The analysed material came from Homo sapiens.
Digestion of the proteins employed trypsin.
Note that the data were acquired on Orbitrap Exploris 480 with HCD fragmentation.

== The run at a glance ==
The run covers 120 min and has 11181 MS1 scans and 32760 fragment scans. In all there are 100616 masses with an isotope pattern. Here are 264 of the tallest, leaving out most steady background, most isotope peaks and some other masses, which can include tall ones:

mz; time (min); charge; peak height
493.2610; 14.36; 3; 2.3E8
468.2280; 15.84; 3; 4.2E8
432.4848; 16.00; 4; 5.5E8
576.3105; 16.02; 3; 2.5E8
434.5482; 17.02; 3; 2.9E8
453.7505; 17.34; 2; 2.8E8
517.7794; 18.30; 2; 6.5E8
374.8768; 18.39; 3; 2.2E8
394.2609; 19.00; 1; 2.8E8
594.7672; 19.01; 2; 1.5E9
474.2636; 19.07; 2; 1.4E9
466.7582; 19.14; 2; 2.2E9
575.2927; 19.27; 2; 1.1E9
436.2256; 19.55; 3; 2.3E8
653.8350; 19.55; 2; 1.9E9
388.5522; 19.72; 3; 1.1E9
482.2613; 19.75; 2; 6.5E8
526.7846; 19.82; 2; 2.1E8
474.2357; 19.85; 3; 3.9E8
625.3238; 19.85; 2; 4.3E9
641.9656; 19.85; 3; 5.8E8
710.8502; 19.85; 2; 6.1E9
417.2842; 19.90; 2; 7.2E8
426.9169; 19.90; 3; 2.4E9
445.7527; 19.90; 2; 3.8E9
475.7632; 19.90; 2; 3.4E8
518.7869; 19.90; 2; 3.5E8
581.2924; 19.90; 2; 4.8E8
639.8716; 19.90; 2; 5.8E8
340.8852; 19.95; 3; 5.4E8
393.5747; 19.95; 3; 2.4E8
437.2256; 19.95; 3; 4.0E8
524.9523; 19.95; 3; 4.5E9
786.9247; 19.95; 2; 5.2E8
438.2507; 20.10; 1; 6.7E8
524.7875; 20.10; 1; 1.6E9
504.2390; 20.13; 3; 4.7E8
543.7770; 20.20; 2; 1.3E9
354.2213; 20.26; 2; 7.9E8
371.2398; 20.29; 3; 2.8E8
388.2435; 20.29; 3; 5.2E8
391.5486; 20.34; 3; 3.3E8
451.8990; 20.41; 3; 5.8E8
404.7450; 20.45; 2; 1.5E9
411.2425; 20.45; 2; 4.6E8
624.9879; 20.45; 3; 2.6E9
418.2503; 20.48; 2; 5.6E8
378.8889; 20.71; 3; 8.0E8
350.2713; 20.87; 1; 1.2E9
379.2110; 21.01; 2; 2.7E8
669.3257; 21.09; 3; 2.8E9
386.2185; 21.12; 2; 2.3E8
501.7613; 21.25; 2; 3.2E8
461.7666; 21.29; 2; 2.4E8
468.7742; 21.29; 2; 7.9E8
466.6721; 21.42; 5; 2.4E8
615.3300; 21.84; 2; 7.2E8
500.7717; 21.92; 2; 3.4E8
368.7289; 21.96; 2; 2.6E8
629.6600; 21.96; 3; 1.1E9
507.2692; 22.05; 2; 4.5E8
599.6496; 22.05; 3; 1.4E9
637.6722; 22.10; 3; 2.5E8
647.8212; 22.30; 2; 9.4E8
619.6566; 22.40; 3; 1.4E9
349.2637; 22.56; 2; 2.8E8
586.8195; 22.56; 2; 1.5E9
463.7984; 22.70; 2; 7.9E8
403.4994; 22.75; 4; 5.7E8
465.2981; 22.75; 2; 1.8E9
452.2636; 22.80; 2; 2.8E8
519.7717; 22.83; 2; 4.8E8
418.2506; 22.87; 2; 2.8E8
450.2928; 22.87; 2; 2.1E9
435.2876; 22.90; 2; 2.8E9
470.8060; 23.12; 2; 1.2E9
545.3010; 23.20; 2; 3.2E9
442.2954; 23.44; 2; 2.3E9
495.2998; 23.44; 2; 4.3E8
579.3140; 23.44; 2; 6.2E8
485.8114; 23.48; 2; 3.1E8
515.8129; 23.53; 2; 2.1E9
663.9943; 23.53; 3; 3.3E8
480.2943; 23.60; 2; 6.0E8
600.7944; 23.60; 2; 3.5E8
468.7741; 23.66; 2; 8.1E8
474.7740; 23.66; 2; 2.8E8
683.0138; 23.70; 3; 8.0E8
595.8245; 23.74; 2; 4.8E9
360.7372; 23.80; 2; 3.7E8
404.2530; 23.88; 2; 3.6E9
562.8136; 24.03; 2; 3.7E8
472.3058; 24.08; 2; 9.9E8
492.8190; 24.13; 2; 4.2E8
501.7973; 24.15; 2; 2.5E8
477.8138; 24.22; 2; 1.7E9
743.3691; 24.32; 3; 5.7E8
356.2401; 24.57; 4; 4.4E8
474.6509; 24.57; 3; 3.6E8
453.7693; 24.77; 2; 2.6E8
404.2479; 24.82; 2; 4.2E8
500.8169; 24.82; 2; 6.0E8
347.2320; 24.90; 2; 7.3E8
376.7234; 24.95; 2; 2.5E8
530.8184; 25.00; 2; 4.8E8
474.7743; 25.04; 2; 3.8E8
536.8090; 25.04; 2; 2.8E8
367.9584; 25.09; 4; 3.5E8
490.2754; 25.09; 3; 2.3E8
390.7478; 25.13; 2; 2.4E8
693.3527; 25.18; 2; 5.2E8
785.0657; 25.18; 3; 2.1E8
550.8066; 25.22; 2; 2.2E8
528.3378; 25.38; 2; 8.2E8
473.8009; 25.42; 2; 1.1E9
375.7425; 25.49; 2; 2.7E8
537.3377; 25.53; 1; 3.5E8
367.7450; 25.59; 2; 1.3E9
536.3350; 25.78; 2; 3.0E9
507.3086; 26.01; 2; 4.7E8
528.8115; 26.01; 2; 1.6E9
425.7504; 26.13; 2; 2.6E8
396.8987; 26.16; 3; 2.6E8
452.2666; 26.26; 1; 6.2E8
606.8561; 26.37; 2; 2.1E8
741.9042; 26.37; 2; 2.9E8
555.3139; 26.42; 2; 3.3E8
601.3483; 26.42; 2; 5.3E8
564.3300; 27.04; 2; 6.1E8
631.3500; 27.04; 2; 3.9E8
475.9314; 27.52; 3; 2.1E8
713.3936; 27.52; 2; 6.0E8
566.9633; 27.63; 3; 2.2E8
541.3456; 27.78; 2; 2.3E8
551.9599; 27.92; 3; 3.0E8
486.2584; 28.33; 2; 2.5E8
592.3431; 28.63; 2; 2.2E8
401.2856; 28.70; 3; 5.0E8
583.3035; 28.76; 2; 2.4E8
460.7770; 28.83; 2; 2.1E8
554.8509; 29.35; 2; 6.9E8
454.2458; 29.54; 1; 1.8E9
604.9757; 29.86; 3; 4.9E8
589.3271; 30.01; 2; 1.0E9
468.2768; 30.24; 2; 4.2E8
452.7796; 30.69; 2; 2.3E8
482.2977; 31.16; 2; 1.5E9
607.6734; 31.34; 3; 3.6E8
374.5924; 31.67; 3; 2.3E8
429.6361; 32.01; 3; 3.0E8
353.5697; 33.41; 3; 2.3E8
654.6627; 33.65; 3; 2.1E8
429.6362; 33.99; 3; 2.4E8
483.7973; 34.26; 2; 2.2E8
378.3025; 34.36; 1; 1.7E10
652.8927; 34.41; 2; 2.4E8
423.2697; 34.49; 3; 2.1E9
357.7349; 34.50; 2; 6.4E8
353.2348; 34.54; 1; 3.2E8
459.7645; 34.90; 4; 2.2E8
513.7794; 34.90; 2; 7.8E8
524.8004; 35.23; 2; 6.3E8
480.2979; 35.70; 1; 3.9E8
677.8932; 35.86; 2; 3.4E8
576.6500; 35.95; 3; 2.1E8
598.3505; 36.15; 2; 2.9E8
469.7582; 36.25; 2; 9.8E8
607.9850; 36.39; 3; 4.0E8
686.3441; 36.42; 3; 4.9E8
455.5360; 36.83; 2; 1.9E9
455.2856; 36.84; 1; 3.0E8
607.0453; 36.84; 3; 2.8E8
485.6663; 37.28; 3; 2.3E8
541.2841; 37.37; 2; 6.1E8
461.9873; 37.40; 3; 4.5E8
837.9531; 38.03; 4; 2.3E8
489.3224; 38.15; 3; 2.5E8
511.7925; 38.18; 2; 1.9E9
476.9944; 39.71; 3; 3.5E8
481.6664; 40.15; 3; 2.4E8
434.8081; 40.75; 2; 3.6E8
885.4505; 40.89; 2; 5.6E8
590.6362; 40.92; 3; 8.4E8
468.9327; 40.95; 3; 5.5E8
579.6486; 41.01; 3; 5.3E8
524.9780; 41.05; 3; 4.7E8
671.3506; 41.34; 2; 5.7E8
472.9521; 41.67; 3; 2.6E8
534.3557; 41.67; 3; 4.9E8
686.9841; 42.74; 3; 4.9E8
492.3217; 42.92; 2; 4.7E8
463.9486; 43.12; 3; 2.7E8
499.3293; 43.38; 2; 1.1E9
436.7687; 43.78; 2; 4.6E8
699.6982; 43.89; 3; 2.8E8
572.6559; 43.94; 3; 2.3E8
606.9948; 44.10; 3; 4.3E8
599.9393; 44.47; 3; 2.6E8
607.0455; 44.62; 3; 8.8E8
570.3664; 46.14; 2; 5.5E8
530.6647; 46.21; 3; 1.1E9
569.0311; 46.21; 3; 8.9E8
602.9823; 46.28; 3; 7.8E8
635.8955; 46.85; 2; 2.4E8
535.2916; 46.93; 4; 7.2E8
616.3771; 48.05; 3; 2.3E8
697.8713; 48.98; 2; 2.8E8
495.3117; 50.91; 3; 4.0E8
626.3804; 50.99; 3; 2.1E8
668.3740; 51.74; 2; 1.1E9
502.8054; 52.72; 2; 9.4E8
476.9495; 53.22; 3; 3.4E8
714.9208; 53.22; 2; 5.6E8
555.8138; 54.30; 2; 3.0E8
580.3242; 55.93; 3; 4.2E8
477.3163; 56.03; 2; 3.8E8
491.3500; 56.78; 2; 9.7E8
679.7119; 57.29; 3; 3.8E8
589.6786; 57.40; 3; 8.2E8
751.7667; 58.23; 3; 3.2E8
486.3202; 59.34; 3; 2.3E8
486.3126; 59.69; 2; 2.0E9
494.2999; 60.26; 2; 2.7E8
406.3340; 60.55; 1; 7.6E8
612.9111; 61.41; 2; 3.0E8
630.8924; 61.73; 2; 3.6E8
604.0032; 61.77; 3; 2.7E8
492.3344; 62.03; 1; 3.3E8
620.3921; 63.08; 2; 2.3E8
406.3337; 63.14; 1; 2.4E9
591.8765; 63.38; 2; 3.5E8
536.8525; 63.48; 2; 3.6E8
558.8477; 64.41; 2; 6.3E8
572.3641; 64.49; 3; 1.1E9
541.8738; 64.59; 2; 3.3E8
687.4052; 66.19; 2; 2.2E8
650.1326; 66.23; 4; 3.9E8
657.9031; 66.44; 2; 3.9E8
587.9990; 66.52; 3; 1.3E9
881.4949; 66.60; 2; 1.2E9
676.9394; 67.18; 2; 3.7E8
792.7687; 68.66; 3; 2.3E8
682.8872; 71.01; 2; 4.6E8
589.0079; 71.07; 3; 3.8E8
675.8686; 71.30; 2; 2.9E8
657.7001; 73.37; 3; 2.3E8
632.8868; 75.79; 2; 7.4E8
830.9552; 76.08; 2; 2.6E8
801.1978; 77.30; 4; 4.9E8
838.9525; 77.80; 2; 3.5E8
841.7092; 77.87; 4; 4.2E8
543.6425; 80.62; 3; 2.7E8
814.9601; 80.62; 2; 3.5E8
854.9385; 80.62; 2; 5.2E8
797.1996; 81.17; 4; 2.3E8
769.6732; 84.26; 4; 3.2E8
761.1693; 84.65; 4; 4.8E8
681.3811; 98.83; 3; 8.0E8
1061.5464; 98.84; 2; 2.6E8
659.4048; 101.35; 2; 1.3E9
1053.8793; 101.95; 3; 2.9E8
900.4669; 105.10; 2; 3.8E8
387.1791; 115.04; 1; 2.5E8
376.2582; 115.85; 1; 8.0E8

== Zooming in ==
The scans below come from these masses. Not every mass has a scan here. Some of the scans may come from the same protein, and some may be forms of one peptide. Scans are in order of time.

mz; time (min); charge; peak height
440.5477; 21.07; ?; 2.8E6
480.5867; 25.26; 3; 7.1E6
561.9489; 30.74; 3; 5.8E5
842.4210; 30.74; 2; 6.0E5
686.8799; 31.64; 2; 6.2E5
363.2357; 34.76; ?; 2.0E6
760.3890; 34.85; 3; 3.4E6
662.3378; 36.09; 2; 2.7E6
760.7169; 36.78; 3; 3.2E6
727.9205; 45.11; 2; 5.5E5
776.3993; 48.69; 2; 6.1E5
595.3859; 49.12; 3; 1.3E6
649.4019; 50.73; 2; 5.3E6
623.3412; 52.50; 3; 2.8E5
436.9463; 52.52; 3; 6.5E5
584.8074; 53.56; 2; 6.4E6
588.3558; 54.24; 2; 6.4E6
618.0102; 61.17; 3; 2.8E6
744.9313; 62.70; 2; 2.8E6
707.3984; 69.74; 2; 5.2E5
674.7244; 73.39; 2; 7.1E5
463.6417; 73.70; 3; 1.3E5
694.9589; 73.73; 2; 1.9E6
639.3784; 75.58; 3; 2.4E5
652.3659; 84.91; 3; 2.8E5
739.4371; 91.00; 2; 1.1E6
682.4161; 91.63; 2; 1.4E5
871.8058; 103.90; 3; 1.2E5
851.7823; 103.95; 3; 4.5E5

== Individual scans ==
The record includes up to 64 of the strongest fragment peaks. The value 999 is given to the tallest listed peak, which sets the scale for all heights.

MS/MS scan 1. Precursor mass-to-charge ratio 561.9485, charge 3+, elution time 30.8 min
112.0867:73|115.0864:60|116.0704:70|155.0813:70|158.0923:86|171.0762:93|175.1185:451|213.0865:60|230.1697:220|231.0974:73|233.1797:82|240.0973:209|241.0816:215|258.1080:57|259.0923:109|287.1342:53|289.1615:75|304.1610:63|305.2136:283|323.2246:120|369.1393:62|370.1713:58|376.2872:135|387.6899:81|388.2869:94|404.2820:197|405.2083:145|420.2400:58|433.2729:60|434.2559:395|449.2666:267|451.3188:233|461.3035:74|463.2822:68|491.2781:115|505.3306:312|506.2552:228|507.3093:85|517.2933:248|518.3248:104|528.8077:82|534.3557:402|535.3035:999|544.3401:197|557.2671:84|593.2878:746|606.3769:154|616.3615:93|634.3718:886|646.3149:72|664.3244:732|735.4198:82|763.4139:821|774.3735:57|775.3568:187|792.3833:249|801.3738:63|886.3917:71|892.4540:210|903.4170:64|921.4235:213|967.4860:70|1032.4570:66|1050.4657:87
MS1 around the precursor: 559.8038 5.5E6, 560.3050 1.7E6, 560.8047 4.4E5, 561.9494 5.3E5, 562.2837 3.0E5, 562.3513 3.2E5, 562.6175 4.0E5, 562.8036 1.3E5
Annotation:
- 175.1185: y1
- 304.1610: y2
- 405.2083: y3
- 506.2552: y4
- 593.2878: y5
- 664.3244: y6
- 792.3833: y7
- 921.4235: y8
- 1050.4657: y9
- 434.2559: b1
- 535.3035: b2
- 634.3718: b3
- 763.4139: b4
- 892.4540: b5
- 158.0923: y1-NH3
- 287.1342: y2-NH3
- 646.3149: y6-H2O
- 774.3735: y7-H2O
- 775.3568: y7-NH3
- 387.6899: y7-H2O++
- 903.4170: y8-H2O
- 1032.4570: y9-H2O
- 517.2933: b2-H2O
- 616.3615: b3-H2O
- 507.3093: a2
- 606.3769: a3
- 735.4198: a4
- 213.0865: TE-H2O internal
- 231.0974: TE internal
- 240.0973: EQ-H2O internal
- 241.0816: EE-H2O internal
- 258.1080: EQ internal
- 259.0923: EE internal
- 112.0867: imm. R-NH3
- 305.2136: intact tag
Match: (+304.21)-ETVEEQASTTER, 99%

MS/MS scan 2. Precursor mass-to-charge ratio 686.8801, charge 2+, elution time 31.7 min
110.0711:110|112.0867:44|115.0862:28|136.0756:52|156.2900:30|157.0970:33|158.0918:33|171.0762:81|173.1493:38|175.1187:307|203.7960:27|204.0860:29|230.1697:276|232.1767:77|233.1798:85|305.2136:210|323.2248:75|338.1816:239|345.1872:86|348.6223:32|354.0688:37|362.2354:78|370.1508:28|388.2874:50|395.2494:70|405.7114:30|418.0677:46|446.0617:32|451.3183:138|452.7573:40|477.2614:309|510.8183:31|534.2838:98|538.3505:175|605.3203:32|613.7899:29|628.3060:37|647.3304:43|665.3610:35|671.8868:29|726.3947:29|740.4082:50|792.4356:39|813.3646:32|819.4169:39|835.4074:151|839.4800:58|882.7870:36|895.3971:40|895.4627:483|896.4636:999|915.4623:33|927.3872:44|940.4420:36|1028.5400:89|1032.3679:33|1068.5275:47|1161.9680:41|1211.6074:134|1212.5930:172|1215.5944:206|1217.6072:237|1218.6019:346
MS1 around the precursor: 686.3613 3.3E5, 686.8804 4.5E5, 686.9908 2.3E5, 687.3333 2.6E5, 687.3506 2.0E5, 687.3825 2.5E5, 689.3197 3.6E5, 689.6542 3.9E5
Annotation:
- 451.3183: y1
- 538.3505: y2
- 740.4082: y4
- 839.4800: y5
- 362.2354: b1
- 534.2838: b3
- 835.4074: b6
- 305.2136: intact tag
Match: (+304.21)-GGDVSDSK(+304.21), 65%

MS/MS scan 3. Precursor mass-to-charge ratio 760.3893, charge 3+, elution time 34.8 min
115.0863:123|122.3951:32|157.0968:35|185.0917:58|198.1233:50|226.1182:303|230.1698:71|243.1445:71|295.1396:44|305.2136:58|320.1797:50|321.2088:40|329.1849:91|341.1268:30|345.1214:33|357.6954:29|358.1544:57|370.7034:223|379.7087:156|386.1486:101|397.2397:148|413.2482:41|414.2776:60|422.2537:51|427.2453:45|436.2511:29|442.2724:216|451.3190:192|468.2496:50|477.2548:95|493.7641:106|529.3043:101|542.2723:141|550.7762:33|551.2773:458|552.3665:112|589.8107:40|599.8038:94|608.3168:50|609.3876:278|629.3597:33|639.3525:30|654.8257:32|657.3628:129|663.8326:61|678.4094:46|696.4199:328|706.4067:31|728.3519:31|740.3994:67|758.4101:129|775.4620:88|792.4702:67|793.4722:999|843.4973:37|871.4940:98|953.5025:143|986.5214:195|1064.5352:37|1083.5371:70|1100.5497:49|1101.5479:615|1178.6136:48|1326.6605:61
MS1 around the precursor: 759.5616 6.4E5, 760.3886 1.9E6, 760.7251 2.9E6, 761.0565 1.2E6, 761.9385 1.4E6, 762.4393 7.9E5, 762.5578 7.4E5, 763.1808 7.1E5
Annotation:
- 451.3190: y1
- 552.3665: y2
- 609.3876: y3
- 696.4199: y4
- 793.4722: y5
- 397.2397: y5++
- 953.5025: y6
- 477.2548: y6++
- 1178.6136: y8
- 589.8107: y8++
- 442.2724: b1
- 529.3043: b2
- 657.3628: b3
- 329.1849: b3++
- 758.4101: b4
- 379.7087: b4++
- 871.4940: b5
- 436.2511: b5++
- 986.5214: b6
- 493.7641: b6++
- 1101.5479: b7
- 551.2773: b7++
- 599.8038: b8++
- 1326.6605: b9
- 663.8326: b9++
- 678.4094: y4-H2O
- 775.4620: y5-H2O
- 468.2496: y6-H2O++
- 1064.5352: y7-NH3
- 639.3525: b3-H2O
- 320.1797: b3-H2O++
- 740.3994: b4-H2O
- 370.7034: b4-H2O++
- 427.2453: b5-H2O++
- 1083.5371: b7-H2O
- 542.2723: b7-H2O++
- 654.8257: b9-H2O++
- 414.2776: a1
- 843.4973: a5
- 157.0968: PS-CO internal
- 185.0917: PS internal
- 198.1233: PQ-CO internal
- 226.1182: PQ internal
- 345.1214: C(+57.02)PS internal
- 386.1486: PQC(+57.02) internal
- 305.2136: intact tag
Match: (+304.21)-HSQTIDDPQC(+57.02)PSGTK(+304.21), 99%

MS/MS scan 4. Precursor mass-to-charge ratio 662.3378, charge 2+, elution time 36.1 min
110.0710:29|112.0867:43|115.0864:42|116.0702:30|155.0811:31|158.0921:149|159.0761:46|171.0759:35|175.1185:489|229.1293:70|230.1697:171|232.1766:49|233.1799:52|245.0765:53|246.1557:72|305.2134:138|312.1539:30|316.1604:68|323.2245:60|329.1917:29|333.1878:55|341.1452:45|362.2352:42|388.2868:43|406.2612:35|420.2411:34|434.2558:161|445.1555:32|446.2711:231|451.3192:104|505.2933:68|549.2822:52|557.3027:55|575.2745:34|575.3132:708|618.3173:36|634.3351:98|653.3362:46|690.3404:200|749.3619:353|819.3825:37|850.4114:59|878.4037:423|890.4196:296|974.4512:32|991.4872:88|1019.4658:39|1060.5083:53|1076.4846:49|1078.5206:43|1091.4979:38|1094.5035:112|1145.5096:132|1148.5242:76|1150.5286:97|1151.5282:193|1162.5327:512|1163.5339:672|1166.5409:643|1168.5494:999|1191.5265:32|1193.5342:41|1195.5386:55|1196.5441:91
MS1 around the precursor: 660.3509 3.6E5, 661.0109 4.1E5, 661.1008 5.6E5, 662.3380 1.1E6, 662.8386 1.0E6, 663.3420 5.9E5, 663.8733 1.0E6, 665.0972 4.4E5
Annotation:
- 175.1185: y1
- 246.1557: y2
- 333.1878: y3
- 446.2711: y4
- 575.3132: y5
- 690.3404: y6
- 819.3825: y7
- 890.4196: y8
- 434.2558: b1
- 505.2933: b2
- 634.3351: b3
- 749.3619: b4
- 878.4037: b5
- 991.4872: b6
- 1078.5206: b7
- 158.0921: y1-NH3
- 229.1293: y2-NH3
- 316.1604: y3-NH3
- 557.3027: y5-H2O
- 1060.5083: b7-H2O
- 406.2612: a1
- 850.4114: a5
- 653.3362: p-H2O++
- 159.0761: SA internal
- 245.0765: ED internal
- 445.1555: AEDE internal
- 112.0867: imm. R-NH3
- 305.2134: intact tag
Match: (+304.21)-EAEDELSAR, 99%

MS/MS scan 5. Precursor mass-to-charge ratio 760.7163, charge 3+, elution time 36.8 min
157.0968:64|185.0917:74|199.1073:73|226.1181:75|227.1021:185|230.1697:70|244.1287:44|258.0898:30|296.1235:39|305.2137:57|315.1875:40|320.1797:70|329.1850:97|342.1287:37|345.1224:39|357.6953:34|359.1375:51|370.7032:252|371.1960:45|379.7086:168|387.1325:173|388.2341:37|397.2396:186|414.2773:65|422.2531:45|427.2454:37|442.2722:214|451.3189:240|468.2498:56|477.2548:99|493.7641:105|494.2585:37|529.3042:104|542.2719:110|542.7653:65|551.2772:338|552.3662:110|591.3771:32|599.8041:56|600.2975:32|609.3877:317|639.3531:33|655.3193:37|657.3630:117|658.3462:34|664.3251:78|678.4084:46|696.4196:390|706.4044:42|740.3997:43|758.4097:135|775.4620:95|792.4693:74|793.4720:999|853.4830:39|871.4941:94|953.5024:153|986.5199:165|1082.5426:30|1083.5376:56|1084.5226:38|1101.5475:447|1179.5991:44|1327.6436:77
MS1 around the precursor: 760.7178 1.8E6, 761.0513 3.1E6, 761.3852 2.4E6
Relative to scan 3, the neutral mass is about 0.98 Da heavier. Shared peaks include scan 3's y1, y2, y3, y4, y5, y5++, y6 and y6++. Moved by the same mass, divided by the ion's charge: that scan's b9 to 1327.6436, b9++ to 664.3251, y8 to 1179.5991.
Annotation:
- 451.3189: y1
- 552.3662: y2
- 609.3877: y3
- 696.4196: y4
- 793.4720: y5
- 397.2396: y5++
- 953.5024: y6
- 477.2548: y6++
- 1082.5426: y7
- 1179.5991: y8
- 442.2722: b1
- 529.3042: b2
- 657.3630: b3
- 329.1850: b3++
- 758.4097: b4
- 379.7086: b4++
- 871.4941: b5
- 986.5199: b6
- 493.7641: b6++
- 1101.5475: b7
- 551.2772: b7++
- 599.8041: b8++
- 1327.6436: b9
- 664.3251: b9++
- 591.3771: y3-H2O
- 678.4084: y4-H2O
- 775.4620: y5-H2O
- 388.2341: y5-H2O++
- 468.2498: y6-H2O++
- 639.3531: b3-H2O
- 320.1797: b3-H2O++
- 740.3997: b4-H2O
- 370.7032: b4-H2O++
- 371.1960: b4-NH3++
- 853.4830: b5-H2O
- 427.2454: b5-H2O++
- 1083.5376: b7-H2O
- 1084.5226: b7-NH3
- 542.2719: b7-H2O++
- 542.7653: b7-NH3++
- 655.3193: b9-H2O++
- 414.2773: a1
- 157.0968: PS-CO internal
- 185.0917: PS internal
- 199.1073: PQ(+0.98)-CO internal
- 227.1021: PQ(+0.98) internal
- 258.0898: C(+57.02)P internal
- 342.1287: DPQ(+0.98) internal
- 345.1224: C(+57.02)PS internal
- 387.1325: PQ(+0.98)C(+57.02) internal
- 305.2137: intact tag
Match: (+304.21)-HSQTIDDPQ(+0.98)C(+57.02)PSGTK(+304.21), 99%

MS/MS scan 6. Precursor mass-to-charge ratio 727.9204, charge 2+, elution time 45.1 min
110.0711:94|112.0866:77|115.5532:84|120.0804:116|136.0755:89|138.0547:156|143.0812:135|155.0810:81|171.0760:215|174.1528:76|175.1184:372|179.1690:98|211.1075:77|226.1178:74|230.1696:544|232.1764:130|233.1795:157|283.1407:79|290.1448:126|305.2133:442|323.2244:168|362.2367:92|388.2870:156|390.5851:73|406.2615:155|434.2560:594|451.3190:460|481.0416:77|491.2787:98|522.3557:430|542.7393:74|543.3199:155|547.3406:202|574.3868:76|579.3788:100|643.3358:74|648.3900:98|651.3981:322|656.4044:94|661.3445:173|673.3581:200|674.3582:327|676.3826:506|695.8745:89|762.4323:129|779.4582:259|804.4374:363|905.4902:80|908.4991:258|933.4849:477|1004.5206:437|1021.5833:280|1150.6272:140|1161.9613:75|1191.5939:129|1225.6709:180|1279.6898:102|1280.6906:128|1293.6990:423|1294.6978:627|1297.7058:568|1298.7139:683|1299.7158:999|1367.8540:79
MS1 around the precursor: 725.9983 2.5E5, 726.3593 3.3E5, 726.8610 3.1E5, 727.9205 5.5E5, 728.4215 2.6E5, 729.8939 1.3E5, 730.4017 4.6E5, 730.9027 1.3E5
Annotation:
- 451.3190: y1
- 522.3557: y2
- 651.3981: y3
- 779.4582: y4
- 908.4991: y5
- 1021.5833: y6
- 434.2560: b1
- 547.3406: b2
- 676.3826: b3
- 804.4374: b4
- 933.4849: b5
- 1004.5206: b6
- 762.4323: y4-NH3
- 406.2615: a1
- 648.3900: a3
- 905.4902: a5
- 305.2133: intact tag
Match: (+304.21)-ELEQEAK(+304.21), 99%

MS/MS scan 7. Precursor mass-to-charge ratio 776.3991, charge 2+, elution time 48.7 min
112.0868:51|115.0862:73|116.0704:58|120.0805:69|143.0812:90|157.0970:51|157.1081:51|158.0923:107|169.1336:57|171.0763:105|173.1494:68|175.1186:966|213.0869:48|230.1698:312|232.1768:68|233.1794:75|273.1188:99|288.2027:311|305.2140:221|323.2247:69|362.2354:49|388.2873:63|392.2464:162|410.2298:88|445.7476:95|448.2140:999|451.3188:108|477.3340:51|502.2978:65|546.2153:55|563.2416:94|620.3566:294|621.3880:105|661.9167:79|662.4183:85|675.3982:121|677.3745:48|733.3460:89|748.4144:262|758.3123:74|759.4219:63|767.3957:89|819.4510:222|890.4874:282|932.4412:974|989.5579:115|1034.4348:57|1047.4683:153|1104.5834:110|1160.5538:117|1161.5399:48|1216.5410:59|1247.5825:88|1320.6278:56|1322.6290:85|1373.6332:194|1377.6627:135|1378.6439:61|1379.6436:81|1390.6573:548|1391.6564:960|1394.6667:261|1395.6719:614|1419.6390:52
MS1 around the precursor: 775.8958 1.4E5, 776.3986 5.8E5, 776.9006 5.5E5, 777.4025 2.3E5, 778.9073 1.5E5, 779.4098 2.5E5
Annotation:
- 175.1186: y1
- 448.2140: y4
- 563.2416: y5
- 733.3460: y7
- 932.4412: y10
- 1047.4683: y11
- 1160.5538: y12
- 392.2464: b1
- 620.3566: b3
- 677.3745: b4
- 748.4144: b5
- 819.4510: b6
- 890.4874: b7
- 989.5579: b8
- 1104.5834: b9
- 157.1081: y1-H2O
- 158.0923: y1-NH3
- 273.1188: y2-NH3
- 546.2153: y5-NH3
- 477.3340: a2
- 767.3957: p-H2O++
- 115.0862: AA-CO internal
- 143.0812: AA internal
- 112.0868: imm. R-NH3
- 305.2140: intact tag
Match: (+304.21)-SLDGAAAVDSADR, 99%

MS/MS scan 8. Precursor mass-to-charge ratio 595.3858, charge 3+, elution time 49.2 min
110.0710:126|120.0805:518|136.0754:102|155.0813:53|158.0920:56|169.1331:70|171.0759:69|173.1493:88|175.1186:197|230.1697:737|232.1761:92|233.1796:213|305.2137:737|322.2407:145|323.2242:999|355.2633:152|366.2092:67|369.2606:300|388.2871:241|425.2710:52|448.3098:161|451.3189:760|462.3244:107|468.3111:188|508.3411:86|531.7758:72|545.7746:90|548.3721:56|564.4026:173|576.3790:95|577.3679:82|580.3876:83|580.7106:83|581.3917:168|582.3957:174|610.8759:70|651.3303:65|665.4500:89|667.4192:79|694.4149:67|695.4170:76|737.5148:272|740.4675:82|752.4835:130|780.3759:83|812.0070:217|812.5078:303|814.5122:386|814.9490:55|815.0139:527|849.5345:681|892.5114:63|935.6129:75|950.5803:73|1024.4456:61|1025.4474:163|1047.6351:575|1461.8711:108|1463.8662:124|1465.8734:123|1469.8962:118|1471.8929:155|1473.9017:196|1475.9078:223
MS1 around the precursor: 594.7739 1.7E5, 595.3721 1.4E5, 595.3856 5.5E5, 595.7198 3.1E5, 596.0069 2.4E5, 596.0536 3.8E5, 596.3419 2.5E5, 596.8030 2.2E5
Annotation:
- 451.3189: y1
- 564.4026: y2
- 665.4500: y3
- 752.4835: y4
- 849.5345: y5
- 425.2710: y5++
- 950.5803: y6
- 1047.6351: y7
- 737.5148: b1
- 369.2606: b1++
- 935.6129: b3
- 468.3111: b3++
- 610.8759: b6++
- 667.4192: b7++
- 305.2137: intact tag
Match: (+304.21)-K(+304.21)PTPSTLK(+304.21), 99%

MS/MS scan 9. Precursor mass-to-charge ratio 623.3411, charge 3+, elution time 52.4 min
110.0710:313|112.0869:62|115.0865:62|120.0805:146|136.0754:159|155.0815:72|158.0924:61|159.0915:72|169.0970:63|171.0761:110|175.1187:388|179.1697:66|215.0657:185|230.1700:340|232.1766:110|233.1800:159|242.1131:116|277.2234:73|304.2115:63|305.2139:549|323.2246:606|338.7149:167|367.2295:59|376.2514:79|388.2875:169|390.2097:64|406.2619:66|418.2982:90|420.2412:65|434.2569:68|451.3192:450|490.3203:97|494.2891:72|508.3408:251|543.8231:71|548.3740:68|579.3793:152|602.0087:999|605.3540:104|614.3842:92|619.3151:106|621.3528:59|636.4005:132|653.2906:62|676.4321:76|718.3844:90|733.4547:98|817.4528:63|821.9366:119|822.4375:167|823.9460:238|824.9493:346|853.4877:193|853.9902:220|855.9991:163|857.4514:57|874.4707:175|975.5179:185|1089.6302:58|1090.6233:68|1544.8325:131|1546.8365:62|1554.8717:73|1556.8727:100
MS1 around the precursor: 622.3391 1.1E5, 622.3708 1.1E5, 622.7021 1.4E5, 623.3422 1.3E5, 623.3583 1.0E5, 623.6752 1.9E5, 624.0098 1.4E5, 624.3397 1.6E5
Annotation:
- 175.1187: y1
- 390.2097: y4
- 619.3151: y6
- 718.3844: y7
- 817.4528: y8
- 874.4707: y9
- 975.5179: y10
- 158.0924: y1-NH3
- 857.4514: y9-NH3
- 602.0087: p-CH4SO+++
- 112.0869: imm. R-NH3
- 159.0915: imm. W
- 305.2139: intact tag
Match: (+304.21)-RM(+15.99)WVTGVVTQGASR, 90%

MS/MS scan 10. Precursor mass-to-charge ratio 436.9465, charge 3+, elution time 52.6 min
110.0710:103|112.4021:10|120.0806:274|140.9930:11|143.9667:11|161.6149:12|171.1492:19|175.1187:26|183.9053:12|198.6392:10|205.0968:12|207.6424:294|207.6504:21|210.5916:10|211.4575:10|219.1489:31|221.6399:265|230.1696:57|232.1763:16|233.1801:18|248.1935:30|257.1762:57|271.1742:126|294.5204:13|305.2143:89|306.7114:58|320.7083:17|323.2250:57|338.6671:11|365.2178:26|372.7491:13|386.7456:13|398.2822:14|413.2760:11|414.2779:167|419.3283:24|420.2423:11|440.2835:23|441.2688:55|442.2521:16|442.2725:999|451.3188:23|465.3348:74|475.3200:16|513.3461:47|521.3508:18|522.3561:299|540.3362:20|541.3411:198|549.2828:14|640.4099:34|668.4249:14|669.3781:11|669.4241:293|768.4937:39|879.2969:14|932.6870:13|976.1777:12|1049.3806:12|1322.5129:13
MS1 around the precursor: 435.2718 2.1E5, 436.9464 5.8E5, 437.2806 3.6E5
Annotation: none made
Match: not identified

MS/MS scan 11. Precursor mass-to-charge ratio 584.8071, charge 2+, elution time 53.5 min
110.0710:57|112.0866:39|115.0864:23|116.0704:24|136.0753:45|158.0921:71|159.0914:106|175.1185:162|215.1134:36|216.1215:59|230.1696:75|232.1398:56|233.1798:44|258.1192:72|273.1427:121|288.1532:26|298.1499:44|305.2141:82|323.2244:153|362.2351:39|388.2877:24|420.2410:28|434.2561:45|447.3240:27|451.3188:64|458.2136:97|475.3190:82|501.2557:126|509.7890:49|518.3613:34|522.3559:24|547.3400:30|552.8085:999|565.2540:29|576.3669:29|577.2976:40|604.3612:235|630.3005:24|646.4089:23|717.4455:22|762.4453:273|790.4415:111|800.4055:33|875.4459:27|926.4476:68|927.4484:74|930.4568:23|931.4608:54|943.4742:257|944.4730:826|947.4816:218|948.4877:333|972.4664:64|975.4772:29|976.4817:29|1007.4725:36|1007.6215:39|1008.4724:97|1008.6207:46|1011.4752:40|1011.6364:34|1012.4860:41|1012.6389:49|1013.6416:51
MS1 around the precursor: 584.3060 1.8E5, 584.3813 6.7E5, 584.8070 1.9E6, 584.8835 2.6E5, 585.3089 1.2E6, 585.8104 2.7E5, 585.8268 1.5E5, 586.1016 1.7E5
Annotation:
- 175.1185: y1
- 232.1398: y2
- 565.2540: y4
- 362.2351: b1
- 475.3190: b2
- 604.3612: b3
- 790.4415: b4
- 158.0921: y1-NH3
- 215.1134: y2-NH3
- 501.2557: y4-CH4SO
- 630.3005: y5-CH4SO
- 976.4817: b6-H2O
- 447.3240: a2
- 576.3669: a3
- 762.4453: a4
- 552.8085: p-CH4SO++
- 112.0866: imm. R-NH3
- 159.0914: imm. W
- 305.2141: intact tag
Match: (+304.21)-GLEWM(+15.99)GR, 99%

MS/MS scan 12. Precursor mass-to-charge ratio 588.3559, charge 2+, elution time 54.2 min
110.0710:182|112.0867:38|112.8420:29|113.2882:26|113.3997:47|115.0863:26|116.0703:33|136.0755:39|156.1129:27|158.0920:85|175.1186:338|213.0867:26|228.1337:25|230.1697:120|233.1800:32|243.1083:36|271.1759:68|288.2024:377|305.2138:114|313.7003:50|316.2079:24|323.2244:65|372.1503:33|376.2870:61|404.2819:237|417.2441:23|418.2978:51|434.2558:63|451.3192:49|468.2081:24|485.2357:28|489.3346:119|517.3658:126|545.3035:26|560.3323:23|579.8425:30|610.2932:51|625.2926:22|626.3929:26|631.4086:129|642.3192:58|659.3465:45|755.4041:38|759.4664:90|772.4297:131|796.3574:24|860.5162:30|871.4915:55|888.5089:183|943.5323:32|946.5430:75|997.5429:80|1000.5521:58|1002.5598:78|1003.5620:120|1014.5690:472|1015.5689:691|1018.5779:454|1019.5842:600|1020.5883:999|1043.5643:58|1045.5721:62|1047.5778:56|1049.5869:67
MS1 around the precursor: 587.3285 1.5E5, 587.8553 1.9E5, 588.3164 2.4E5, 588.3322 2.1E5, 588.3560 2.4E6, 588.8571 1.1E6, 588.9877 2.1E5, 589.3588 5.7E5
Annotation:
- 175.1186: y1
- 288.2024: y2
- 417.2441: y3
- 545.3035: y4
- 659.3465: y5
- 772.4297: y6
- 404.2819: b1
- 517.3658: b2
- 631.4086: b3
- 759.4664: b4
- 888.5089: b5
- 158.0920: y1-NH3
- 271.1759: y2-NH3
- 642.3192: y5-NH3
- 755.4041: y6-NH3
- 376.2870: a1
- 860.5162: a5
- 579.8425: p-NH3++
- 372.1503: NQE internal
- 485.2357: LNQE internal
- 112.0867: imm. R-NH3
- 305.2138: intact tag
Match: (+304.21)-VLNQELR, 99%

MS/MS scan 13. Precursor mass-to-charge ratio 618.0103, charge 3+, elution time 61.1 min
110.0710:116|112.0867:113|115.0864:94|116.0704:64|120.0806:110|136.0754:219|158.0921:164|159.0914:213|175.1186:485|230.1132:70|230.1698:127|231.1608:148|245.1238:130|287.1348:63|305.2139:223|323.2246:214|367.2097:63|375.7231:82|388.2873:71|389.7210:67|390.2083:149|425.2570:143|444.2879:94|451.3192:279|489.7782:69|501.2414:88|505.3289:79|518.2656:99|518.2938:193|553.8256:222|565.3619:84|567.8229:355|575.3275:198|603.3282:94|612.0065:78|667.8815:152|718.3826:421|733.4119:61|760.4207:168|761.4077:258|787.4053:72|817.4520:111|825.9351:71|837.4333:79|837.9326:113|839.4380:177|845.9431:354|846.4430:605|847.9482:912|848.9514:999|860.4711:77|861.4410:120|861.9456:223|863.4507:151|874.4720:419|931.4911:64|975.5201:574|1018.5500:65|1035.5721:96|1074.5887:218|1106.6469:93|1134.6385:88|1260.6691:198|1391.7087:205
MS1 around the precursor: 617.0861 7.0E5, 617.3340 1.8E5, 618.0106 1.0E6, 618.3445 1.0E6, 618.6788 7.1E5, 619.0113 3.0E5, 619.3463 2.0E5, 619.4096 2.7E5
Against scan 9, this peptide measures about 15.99 Da lighter. The peaks in common include that scan's y1, y4, y7, y8, y9 and y10.
Annotation:
- 175.1186: y1
- 390.2083: y4
- 518.2656: y5
- 718.3826: y7
- 817.4520: y8
- 874.4720: y9
- 975.5201: y10
- 1074.5887: y11
- 1260.6691: y12
- 1391.7087: y13
- 231.1608: b1++
- 389.7210: b3++
- 489.7782: b5++
- 1035.5721: b6
- 518.2938: b6++
- 1134.6385: b7
- 567.8229: b7++
- 667.8815: b9++
- 760.4207: b11++
- 158.0921: y1-NH3
- 245.1238: y2-NH3
- 501.2414: y5-NH3
- 575.3275: b2-NH3
- 761.4077: b3-NH3
- 860.4711: b4-NH3
- 1018.5500: b6-NH3
- 1106.6469: a7
- 612.0065: p-H2O+++
- 230.1132: TQ internal
- 287.1348: TQG internal
- 112.0867: imm. R-NH3
- 159.0914: imm. W
- 305.2139: intact tag
Match: (+304.21)-RMWVTGVVTQGASR, 99%

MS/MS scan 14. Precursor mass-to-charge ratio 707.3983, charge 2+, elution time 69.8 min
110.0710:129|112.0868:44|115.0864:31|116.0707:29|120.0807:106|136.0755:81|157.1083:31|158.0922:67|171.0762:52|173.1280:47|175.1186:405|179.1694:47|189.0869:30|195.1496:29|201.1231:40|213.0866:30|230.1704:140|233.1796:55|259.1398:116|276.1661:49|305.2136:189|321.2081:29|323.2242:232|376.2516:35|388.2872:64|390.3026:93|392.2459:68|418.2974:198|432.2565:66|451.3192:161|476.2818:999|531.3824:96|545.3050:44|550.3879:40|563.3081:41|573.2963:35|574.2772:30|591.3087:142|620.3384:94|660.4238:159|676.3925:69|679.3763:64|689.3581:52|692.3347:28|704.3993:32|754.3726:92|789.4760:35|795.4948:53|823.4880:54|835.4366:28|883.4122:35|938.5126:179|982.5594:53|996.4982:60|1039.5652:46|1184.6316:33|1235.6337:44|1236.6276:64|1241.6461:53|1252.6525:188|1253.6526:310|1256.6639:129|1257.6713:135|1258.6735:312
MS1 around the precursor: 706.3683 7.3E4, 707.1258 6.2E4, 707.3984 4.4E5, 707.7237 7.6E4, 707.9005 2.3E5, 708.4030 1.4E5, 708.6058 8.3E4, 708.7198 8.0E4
Annotation:
- 175.1186: y1
- 276.1661: y2
- 476.2818: y4
- 591.3087: y5
- 754.3726: y6
- 883.4122: y7
- 996.4982: y8
- 418.2974: b1
- 531.3824: b2
- 660.4238: b3
- 823.4880: b4
- 938.5126: b5
- 1039.5652: b6
- 157.1083: y1-H2O
- 158.0922: y1-NH3
- 259.1398: y2-NH3
- 573.2963: y5-H2O
- 574.2772: y5-NH3
- 390.3026: a1
- 795.4948: a4
- 173.1280: TV-CO internal
- 201.1231: TV internal
- 112.0868: imm. R-NH3
- 136.0755: imm. Y
- 305.2136: intact tag
Match: (+304.21)-LLEYDTVTR, 99%

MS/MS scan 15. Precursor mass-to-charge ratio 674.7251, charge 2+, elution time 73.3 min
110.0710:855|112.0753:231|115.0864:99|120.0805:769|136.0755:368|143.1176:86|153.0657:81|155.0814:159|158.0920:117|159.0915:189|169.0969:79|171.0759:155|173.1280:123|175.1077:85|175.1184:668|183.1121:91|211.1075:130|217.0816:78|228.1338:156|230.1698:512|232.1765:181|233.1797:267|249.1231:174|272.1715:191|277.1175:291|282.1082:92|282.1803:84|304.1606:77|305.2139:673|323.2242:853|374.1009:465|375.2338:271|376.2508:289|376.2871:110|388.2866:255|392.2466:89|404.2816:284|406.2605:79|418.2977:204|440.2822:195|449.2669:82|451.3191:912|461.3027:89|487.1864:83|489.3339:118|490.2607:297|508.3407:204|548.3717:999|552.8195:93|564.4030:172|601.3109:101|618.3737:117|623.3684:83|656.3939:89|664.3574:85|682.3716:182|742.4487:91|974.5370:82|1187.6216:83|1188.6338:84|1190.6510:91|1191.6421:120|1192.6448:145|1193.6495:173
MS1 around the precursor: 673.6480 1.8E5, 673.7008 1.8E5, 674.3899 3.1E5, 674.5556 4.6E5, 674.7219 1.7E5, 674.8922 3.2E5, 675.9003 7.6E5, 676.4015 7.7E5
Annotation: none made
Match: none found

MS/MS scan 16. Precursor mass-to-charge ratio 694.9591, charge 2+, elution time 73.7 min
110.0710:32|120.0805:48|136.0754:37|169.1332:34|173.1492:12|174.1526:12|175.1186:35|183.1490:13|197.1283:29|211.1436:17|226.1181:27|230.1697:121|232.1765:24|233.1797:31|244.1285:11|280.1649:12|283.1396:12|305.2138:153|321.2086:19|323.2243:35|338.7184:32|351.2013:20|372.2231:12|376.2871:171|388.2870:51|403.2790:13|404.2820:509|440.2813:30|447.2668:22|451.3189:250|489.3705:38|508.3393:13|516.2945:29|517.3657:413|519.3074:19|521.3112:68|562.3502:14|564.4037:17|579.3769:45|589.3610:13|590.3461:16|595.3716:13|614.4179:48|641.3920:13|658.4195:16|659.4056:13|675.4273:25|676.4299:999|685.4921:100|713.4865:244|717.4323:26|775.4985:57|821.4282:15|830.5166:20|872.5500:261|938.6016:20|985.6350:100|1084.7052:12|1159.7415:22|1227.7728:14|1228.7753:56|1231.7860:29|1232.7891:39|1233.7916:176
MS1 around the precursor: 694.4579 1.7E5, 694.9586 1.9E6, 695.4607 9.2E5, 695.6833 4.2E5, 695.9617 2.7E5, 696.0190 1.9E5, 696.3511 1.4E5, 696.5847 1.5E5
Annotation:
- 451.3189: y1
- 579.3769: y2
- 676.4299: y3
- 775.4985: y4
- 872.5500: y5
- 985.6350: y6
- 404.2820: b1
- 517.3657: b2
- 614.4179: b3
- 713.4865: b4
- 938.6016: b6
- 562.3502: y2-NH3
- 658.4195: y3-H2O
- 659.4056: y3-NH3
- 376.2871: a1
- 489.3705: a2
- 685.4921: a4
- 169.1332: PV-CO internal
- 183.1490: LP-CO internal
- 197.1283: PV internal
- 211.1436: LP internal
- 226.1181: PQ internal
- 305.2138: intact tag
Match: (+304.21)-VLPVPQK(+304.21), 99%

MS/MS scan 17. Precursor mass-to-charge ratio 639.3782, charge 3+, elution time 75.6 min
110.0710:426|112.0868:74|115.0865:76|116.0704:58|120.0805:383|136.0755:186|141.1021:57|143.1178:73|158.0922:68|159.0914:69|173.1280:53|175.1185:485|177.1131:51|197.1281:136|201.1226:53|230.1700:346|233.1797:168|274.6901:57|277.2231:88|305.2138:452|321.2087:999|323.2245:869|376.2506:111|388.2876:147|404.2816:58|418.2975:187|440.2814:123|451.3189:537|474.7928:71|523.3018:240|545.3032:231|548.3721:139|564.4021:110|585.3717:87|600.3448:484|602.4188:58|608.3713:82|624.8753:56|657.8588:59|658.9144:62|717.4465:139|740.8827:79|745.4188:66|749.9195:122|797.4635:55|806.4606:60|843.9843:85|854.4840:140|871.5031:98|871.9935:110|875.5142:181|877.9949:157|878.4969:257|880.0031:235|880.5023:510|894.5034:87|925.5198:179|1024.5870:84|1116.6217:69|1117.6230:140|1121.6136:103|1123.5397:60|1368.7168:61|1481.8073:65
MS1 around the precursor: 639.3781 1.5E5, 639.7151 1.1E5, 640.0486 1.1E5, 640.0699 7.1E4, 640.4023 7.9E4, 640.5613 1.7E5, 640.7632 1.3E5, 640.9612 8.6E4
Annotation:
- 175.1185: y1
- 545.3032: y5
- 871.5031: y8
- 600.3448: y12++
- 657.8588: y13++
- 749.9195: y15++
- 418.2975: b1
- 602.4188: b3
- 717.4465: b4
- 875.5142: b6
- 158.0922: y1-NH3
- 797.4635: y7-NH3
- 854.4840: y8-NH3
- 925.5198: y9-NH3
- 1024.5870: y10-NH3
- 1368.7168: y14-NH3
- 1481.8073: y15-NH3
- 112.0868: imm. R-NH3
- 305.2138: intact tag
Match: (+304.21)-LLADSAVAGLRPVSSR, 90%

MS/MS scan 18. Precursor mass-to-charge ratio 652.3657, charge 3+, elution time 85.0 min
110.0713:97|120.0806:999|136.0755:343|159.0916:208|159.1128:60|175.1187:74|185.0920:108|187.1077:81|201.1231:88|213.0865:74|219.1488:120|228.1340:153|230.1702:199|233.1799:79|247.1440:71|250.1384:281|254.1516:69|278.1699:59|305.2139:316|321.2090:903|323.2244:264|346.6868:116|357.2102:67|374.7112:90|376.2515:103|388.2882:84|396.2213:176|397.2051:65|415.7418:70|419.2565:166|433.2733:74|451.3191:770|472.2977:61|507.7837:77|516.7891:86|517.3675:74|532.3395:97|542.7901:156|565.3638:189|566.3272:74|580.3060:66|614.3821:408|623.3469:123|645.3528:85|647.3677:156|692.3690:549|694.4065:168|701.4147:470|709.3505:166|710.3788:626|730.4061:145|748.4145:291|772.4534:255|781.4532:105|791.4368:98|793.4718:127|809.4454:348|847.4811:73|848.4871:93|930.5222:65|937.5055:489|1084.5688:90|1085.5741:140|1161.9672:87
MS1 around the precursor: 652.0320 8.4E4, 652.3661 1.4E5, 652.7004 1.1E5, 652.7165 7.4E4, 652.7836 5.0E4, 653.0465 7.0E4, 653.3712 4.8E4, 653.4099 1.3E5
Annotation:
- 451.3191: y1
- 614.3821: y2
- 701.4147: y3
- 772.4534: y4
- 419.2565: b1
- 566.3272: b2
- 623.3469: b3
- 710.3788: b4
- 809.4454: b5
- 937.5055: b6
- 1084.5688: b7
- 692.3690: b4-H2O
- 791.4368: b5-H2O
- 781.4532: a5
- 159.1128: SV-CO internal
- 187.1077: SV internal
- 219.1488: FV-CO internal
- 228.1340: VQ internal
- 247.1440: FV internal
- 120.0806: imm. F
- 136.0755: imm. Y
- 305.2139: intact tag
Match: (+304.21)-NFGSVQFVASYK(+304.21), 99%

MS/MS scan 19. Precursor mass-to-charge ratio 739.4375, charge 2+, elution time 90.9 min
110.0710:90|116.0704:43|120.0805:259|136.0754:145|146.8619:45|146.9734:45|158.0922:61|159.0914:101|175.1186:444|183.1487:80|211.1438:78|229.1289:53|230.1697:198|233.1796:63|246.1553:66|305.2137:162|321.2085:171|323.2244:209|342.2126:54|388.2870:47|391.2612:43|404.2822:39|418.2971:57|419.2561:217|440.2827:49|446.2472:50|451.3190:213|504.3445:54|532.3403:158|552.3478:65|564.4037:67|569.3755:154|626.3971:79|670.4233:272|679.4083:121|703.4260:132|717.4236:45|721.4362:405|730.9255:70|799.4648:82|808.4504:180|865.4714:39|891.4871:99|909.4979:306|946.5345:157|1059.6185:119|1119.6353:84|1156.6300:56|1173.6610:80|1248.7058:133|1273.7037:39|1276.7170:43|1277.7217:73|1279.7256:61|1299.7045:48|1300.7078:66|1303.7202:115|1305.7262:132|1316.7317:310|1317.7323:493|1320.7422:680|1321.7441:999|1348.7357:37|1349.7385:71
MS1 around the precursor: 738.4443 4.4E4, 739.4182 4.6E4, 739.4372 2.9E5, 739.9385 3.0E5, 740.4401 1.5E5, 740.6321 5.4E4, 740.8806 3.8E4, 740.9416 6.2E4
Annotation:
- 175.1186: y1
- 246.1553: y2
- 569.3755: y5
- 670.4233: y6
- 799.4648: y7
- 946.5345: y8
- 1059.6185: y9
- 419.2561: b1
- 532.3403: b2
- 679.4083: b3
- 808.4504: b4
- 909.4979: b5
- 1119.6353: b7
- 158.0922: y1-NH3
- 229.1289: y2-NH3
- 342.2126: y3-NH3
- 552.3478: y5-NH3
- 891.4871: b5-H2O
- 391.2612: a1
- 504.3445: a2
- 730.9255: p-NH3++
- 120.0805: imm. F
- 305.2137: intact tag
Match: (+304.21)-NLFETPILAR, 99%

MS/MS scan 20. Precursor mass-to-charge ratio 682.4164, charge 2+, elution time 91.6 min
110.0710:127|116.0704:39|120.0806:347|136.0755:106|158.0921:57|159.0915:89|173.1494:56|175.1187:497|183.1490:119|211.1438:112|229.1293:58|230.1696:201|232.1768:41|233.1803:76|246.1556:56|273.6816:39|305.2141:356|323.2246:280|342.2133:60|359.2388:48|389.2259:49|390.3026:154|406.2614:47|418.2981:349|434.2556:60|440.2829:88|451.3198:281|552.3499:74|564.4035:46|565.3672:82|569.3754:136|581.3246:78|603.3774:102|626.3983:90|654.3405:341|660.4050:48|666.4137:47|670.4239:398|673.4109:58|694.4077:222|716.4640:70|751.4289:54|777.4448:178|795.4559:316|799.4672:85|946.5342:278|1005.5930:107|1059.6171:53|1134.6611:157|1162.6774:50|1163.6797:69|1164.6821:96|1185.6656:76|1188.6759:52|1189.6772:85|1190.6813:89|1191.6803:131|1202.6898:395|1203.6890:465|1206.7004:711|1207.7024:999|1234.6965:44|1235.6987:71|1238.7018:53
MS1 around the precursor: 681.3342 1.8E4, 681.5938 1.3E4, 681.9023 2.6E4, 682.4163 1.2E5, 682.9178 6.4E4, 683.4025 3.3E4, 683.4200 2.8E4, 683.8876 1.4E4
Against scan 19, this peptide measures about 114.04 Da lighter. The peaks in common include scan 19's y1, y2, y5, y6, y7 and y8. Shifted by that mass: scan 19's b2 to 418.2981 (b1 here), b3 to 565.3672 (b2 here), b4 to 694.4077 (b3 here), b5 to 795.4559 (b4 here), b7 to 1005.5930 (b6 here).
Annotation:
- 175.1187: y1
- 246.1556: y2
- 359.2388: y3
- 569.3754: y5
- 670.4239: y6
- 799.4672: y7
- 946.5342: y8
- 418.2981: b1
- 565.3672: b2
- 694.4077: b3
- 795.4559: b4
- 1005.5930: b6
- 158.0921: y1-NH3
- 229.1293: y2-NH3
- 342.2133: y3-NH3
- 552.3499: y5-NH3
- 777.4448: b4-H2O
- 390.3026: a1
- 666.4137: a3
- 673.4109: p-H2O++
- 120.0806: imm. F
- 305.2141: intact tag
Match: (+304.21)-LFETPILAR, 99%

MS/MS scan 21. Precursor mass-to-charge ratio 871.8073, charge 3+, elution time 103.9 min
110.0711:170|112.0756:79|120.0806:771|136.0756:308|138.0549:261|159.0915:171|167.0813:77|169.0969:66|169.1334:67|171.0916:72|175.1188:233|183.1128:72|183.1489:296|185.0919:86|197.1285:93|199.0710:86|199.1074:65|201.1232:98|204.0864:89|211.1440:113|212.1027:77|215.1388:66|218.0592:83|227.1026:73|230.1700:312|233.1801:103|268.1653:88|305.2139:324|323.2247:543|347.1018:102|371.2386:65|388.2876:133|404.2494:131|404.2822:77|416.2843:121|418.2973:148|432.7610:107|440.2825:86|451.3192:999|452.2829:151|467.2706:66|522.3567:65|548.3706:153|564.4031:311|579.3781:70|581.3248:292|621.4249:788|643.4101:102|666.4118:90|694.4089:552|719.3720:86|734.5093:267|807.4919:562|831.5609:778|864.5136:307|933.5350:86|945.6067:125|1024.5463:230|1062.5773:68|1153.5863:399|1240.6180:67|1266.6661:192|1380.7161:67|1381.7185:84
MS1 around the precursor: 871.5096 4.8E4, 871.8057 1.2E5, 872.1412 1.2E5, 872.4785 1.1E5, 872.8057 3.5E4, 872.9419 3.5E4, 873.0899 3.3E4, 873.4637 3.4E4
Annotation:
- 451.3192: y1
- 564.4031: y2
- 621.4249: y3
- 734.5093: y4
- 831.5609: y5
- 416.2843: y5++
- 945.6067: y6
- 452.2829: b1
- 581.3248: b2
- 694.4089: b3
- 807.4919: b4
- 864.5136: b5
- 1024.5463: b6
- 1153.5863: b7
- 1266.6661: b8
- 1380.7161: b9
- 666.4118: a3
- 183.1489: PL-CO internal
- 211.1440: PL internal
- 212.1027: NP internal
- 218.0592: GC(+57.02) internal
- 268.1653: PLG internal
- 347.1018: GC(+57.02)E internal
- 120.0806: imm. F
- 305.2139: intact tag
- 1381.7185: b9 13C
Match: (+304.21)-FELLGC(+57.02)ELNGC(+57.02)ANPLGLK(+304.21), 99%

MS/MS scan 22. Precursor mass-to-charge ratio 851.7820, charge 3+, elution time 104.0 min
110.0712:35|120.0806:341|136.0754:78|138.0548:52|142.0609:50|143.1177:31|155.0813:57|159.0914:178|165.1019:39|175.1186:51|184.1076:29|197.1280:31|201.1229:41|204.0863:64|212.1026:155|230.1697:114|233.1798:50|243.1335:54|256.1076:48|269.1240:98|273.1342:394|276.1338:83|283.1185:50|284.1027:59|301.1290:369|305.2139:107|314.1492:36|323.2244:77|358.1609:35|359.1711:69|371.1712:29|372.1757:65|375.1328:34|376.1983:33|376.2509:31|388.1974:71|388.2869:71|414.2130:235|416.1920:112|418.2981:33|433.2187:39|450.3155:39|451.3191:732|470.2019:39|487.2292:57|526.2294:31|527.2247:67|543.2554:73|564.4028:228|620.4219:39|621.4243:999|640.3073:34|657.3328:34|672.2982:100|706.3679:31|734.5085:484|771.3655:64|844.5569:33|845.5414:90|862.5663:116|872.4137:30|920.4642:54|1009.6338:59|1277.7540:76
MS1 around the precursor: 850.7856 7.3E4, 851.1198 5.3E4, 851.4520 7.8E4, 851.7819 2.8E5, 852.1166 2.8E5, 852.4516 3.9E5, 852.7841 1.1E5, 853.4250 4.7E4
Annotation:
- 451.3191: y1
- 564.4028: y2
- 621.4243: y3
- 734.5085: y4
- 862.5663: y5
- 1009.6338: y6
- 1277.7540: y9
- 301.1290: b2
- 414.2130: b3
- 543.2554: b4
- 672.2982: b5
- 771.3655: b6
- 872.4137: b7
- 845.5414: y5-NH3
- 283.1185: b2-H2O
- 284.1027: b2-NH3
- 526.2294: b4-NH3
- 273.1342: a2
- 155.0813: GP internal
- 184.1076: PN-CO internal
- 201.1229: VT internal
- 212.1026: PN internal
- 243.1335: IE internal
- 269.1240: GPN internal
- 276.1338: FQ internal
- 358.1609: EEV internal
- 359.1711: PNF internal
- 372.1757: IEE internal
- 416.1920: GPNF internal
- 487.2292: PNFQ internal
- 657.3328: PNFQLG internal
- 120.0806: imm. F
- 159.0914: imm. W
- 305.2139: intact tag
Match: NWIEEVTGM(+15.99)SIGPNFQLGLK(+304.21), 98%

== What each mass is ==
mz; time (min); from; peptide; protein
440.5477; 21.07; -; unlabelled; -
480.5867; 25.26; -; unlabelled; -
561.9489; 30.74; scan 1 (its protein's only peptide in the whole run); (+304.21)-ETVEEQASTTER; CUL4B (rests on one peptide)
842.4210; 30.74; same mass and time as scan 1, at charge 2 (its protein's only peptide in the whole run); (+304.21)-ETVEEQASTTER; CUL4B (rests on one peptide)
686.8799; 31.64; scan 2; (+304.21)-GGDVSDSK(+304.21) (uncertain); NFKB2, if the peptide is right
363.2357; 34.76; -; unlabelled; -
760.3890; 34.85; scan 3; (+304.21)-HSQTIDDPQC(+57.02)PSGTK(+304.21); COL4A1
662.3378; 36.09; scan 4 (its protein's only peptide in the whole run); (+304.21)-EAEDELSAR; LONP1 (rests on one peptide)
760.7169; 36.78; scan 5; (+304.21)-HSQTIDDPQ(+0.98)C(+57.02)PSGTK(+304.21); COL4A1
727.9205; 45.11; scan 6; (+304.21)-ELEQEAK(+304.21); NFKB2 (or a close relative)
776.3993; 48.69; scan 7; (+304.21)-SLDGAAAVDSADR; EPB41
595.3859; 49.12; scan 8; (+304.21)-K(+304.21)PTPSTLK(+304.21); COL4A1
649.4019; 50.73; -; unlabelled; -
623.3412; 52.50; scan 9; (+304.21)-RM(+15.99)WVTGVVTQGASR; MFGE8
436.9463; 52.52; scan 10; unlabelled; -
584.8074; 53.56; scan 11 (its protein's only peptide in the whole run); (+304.21)-GLEWM(+15.99)GR; IGHV5-10-1 (rests on one peptide)
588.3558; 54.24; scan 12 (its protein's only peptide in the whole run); (+304.21)-VLNQELR; APOD (rests on one peptide)
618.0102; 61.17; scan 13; (+304.21)-RMWVTGVVTQGASR; MFGE8
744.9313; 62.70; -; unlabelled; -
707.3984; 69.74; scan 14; (+304.21)-LLEYDTVTR; APMAP
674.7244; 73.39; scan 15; unlabelled; -
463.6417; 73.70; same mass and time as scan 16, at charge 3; (+304.21)-VLPVPQK(+304.21); CSN2 of Bos taurus, a contaminant
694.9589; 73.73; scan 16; (+304.21)-VLPVPQK(+304.21); CSN2 of Bos taurus, a contaminant
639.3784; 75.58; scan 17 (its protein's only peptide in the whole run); (+304.21)-LLADSAVAGLRPVSSR; GASK1B (rests on one peptide)
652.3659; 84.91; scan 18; (+304.21)-NFGSVQFVASYK(+304.21); MFGE8
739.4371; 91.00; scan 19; (+304.21)-NLFETPILAR; MFGE8
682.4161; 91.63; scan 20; (+304.21)-LFETPILAR; MFGE8
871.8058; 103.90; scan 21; (+304.21)-FELLGC(+57.02)ELNGC(+57.02)ANPLGLK(+304.21); MFGE8
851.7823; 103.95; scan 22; NWIEEVTGM(+15.99)SIGPNFQLGLK(+304.21); CNN3

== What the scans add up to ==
- Scans 3, 5 and 8: 2 peptides of Collagen alpha-1(IV) chain (COL4A1, P02462). These scans cover residues 1451-1465 and 1644-1651 of its 1669 residues.
- Scans 9, 13, 18, 19, 20 and 21: 5 peptides of Lactadherin (MFGE8, Q08431). These scans cover residues 135-148, 220-237, 309-320 and 356-365 of its 387 residues.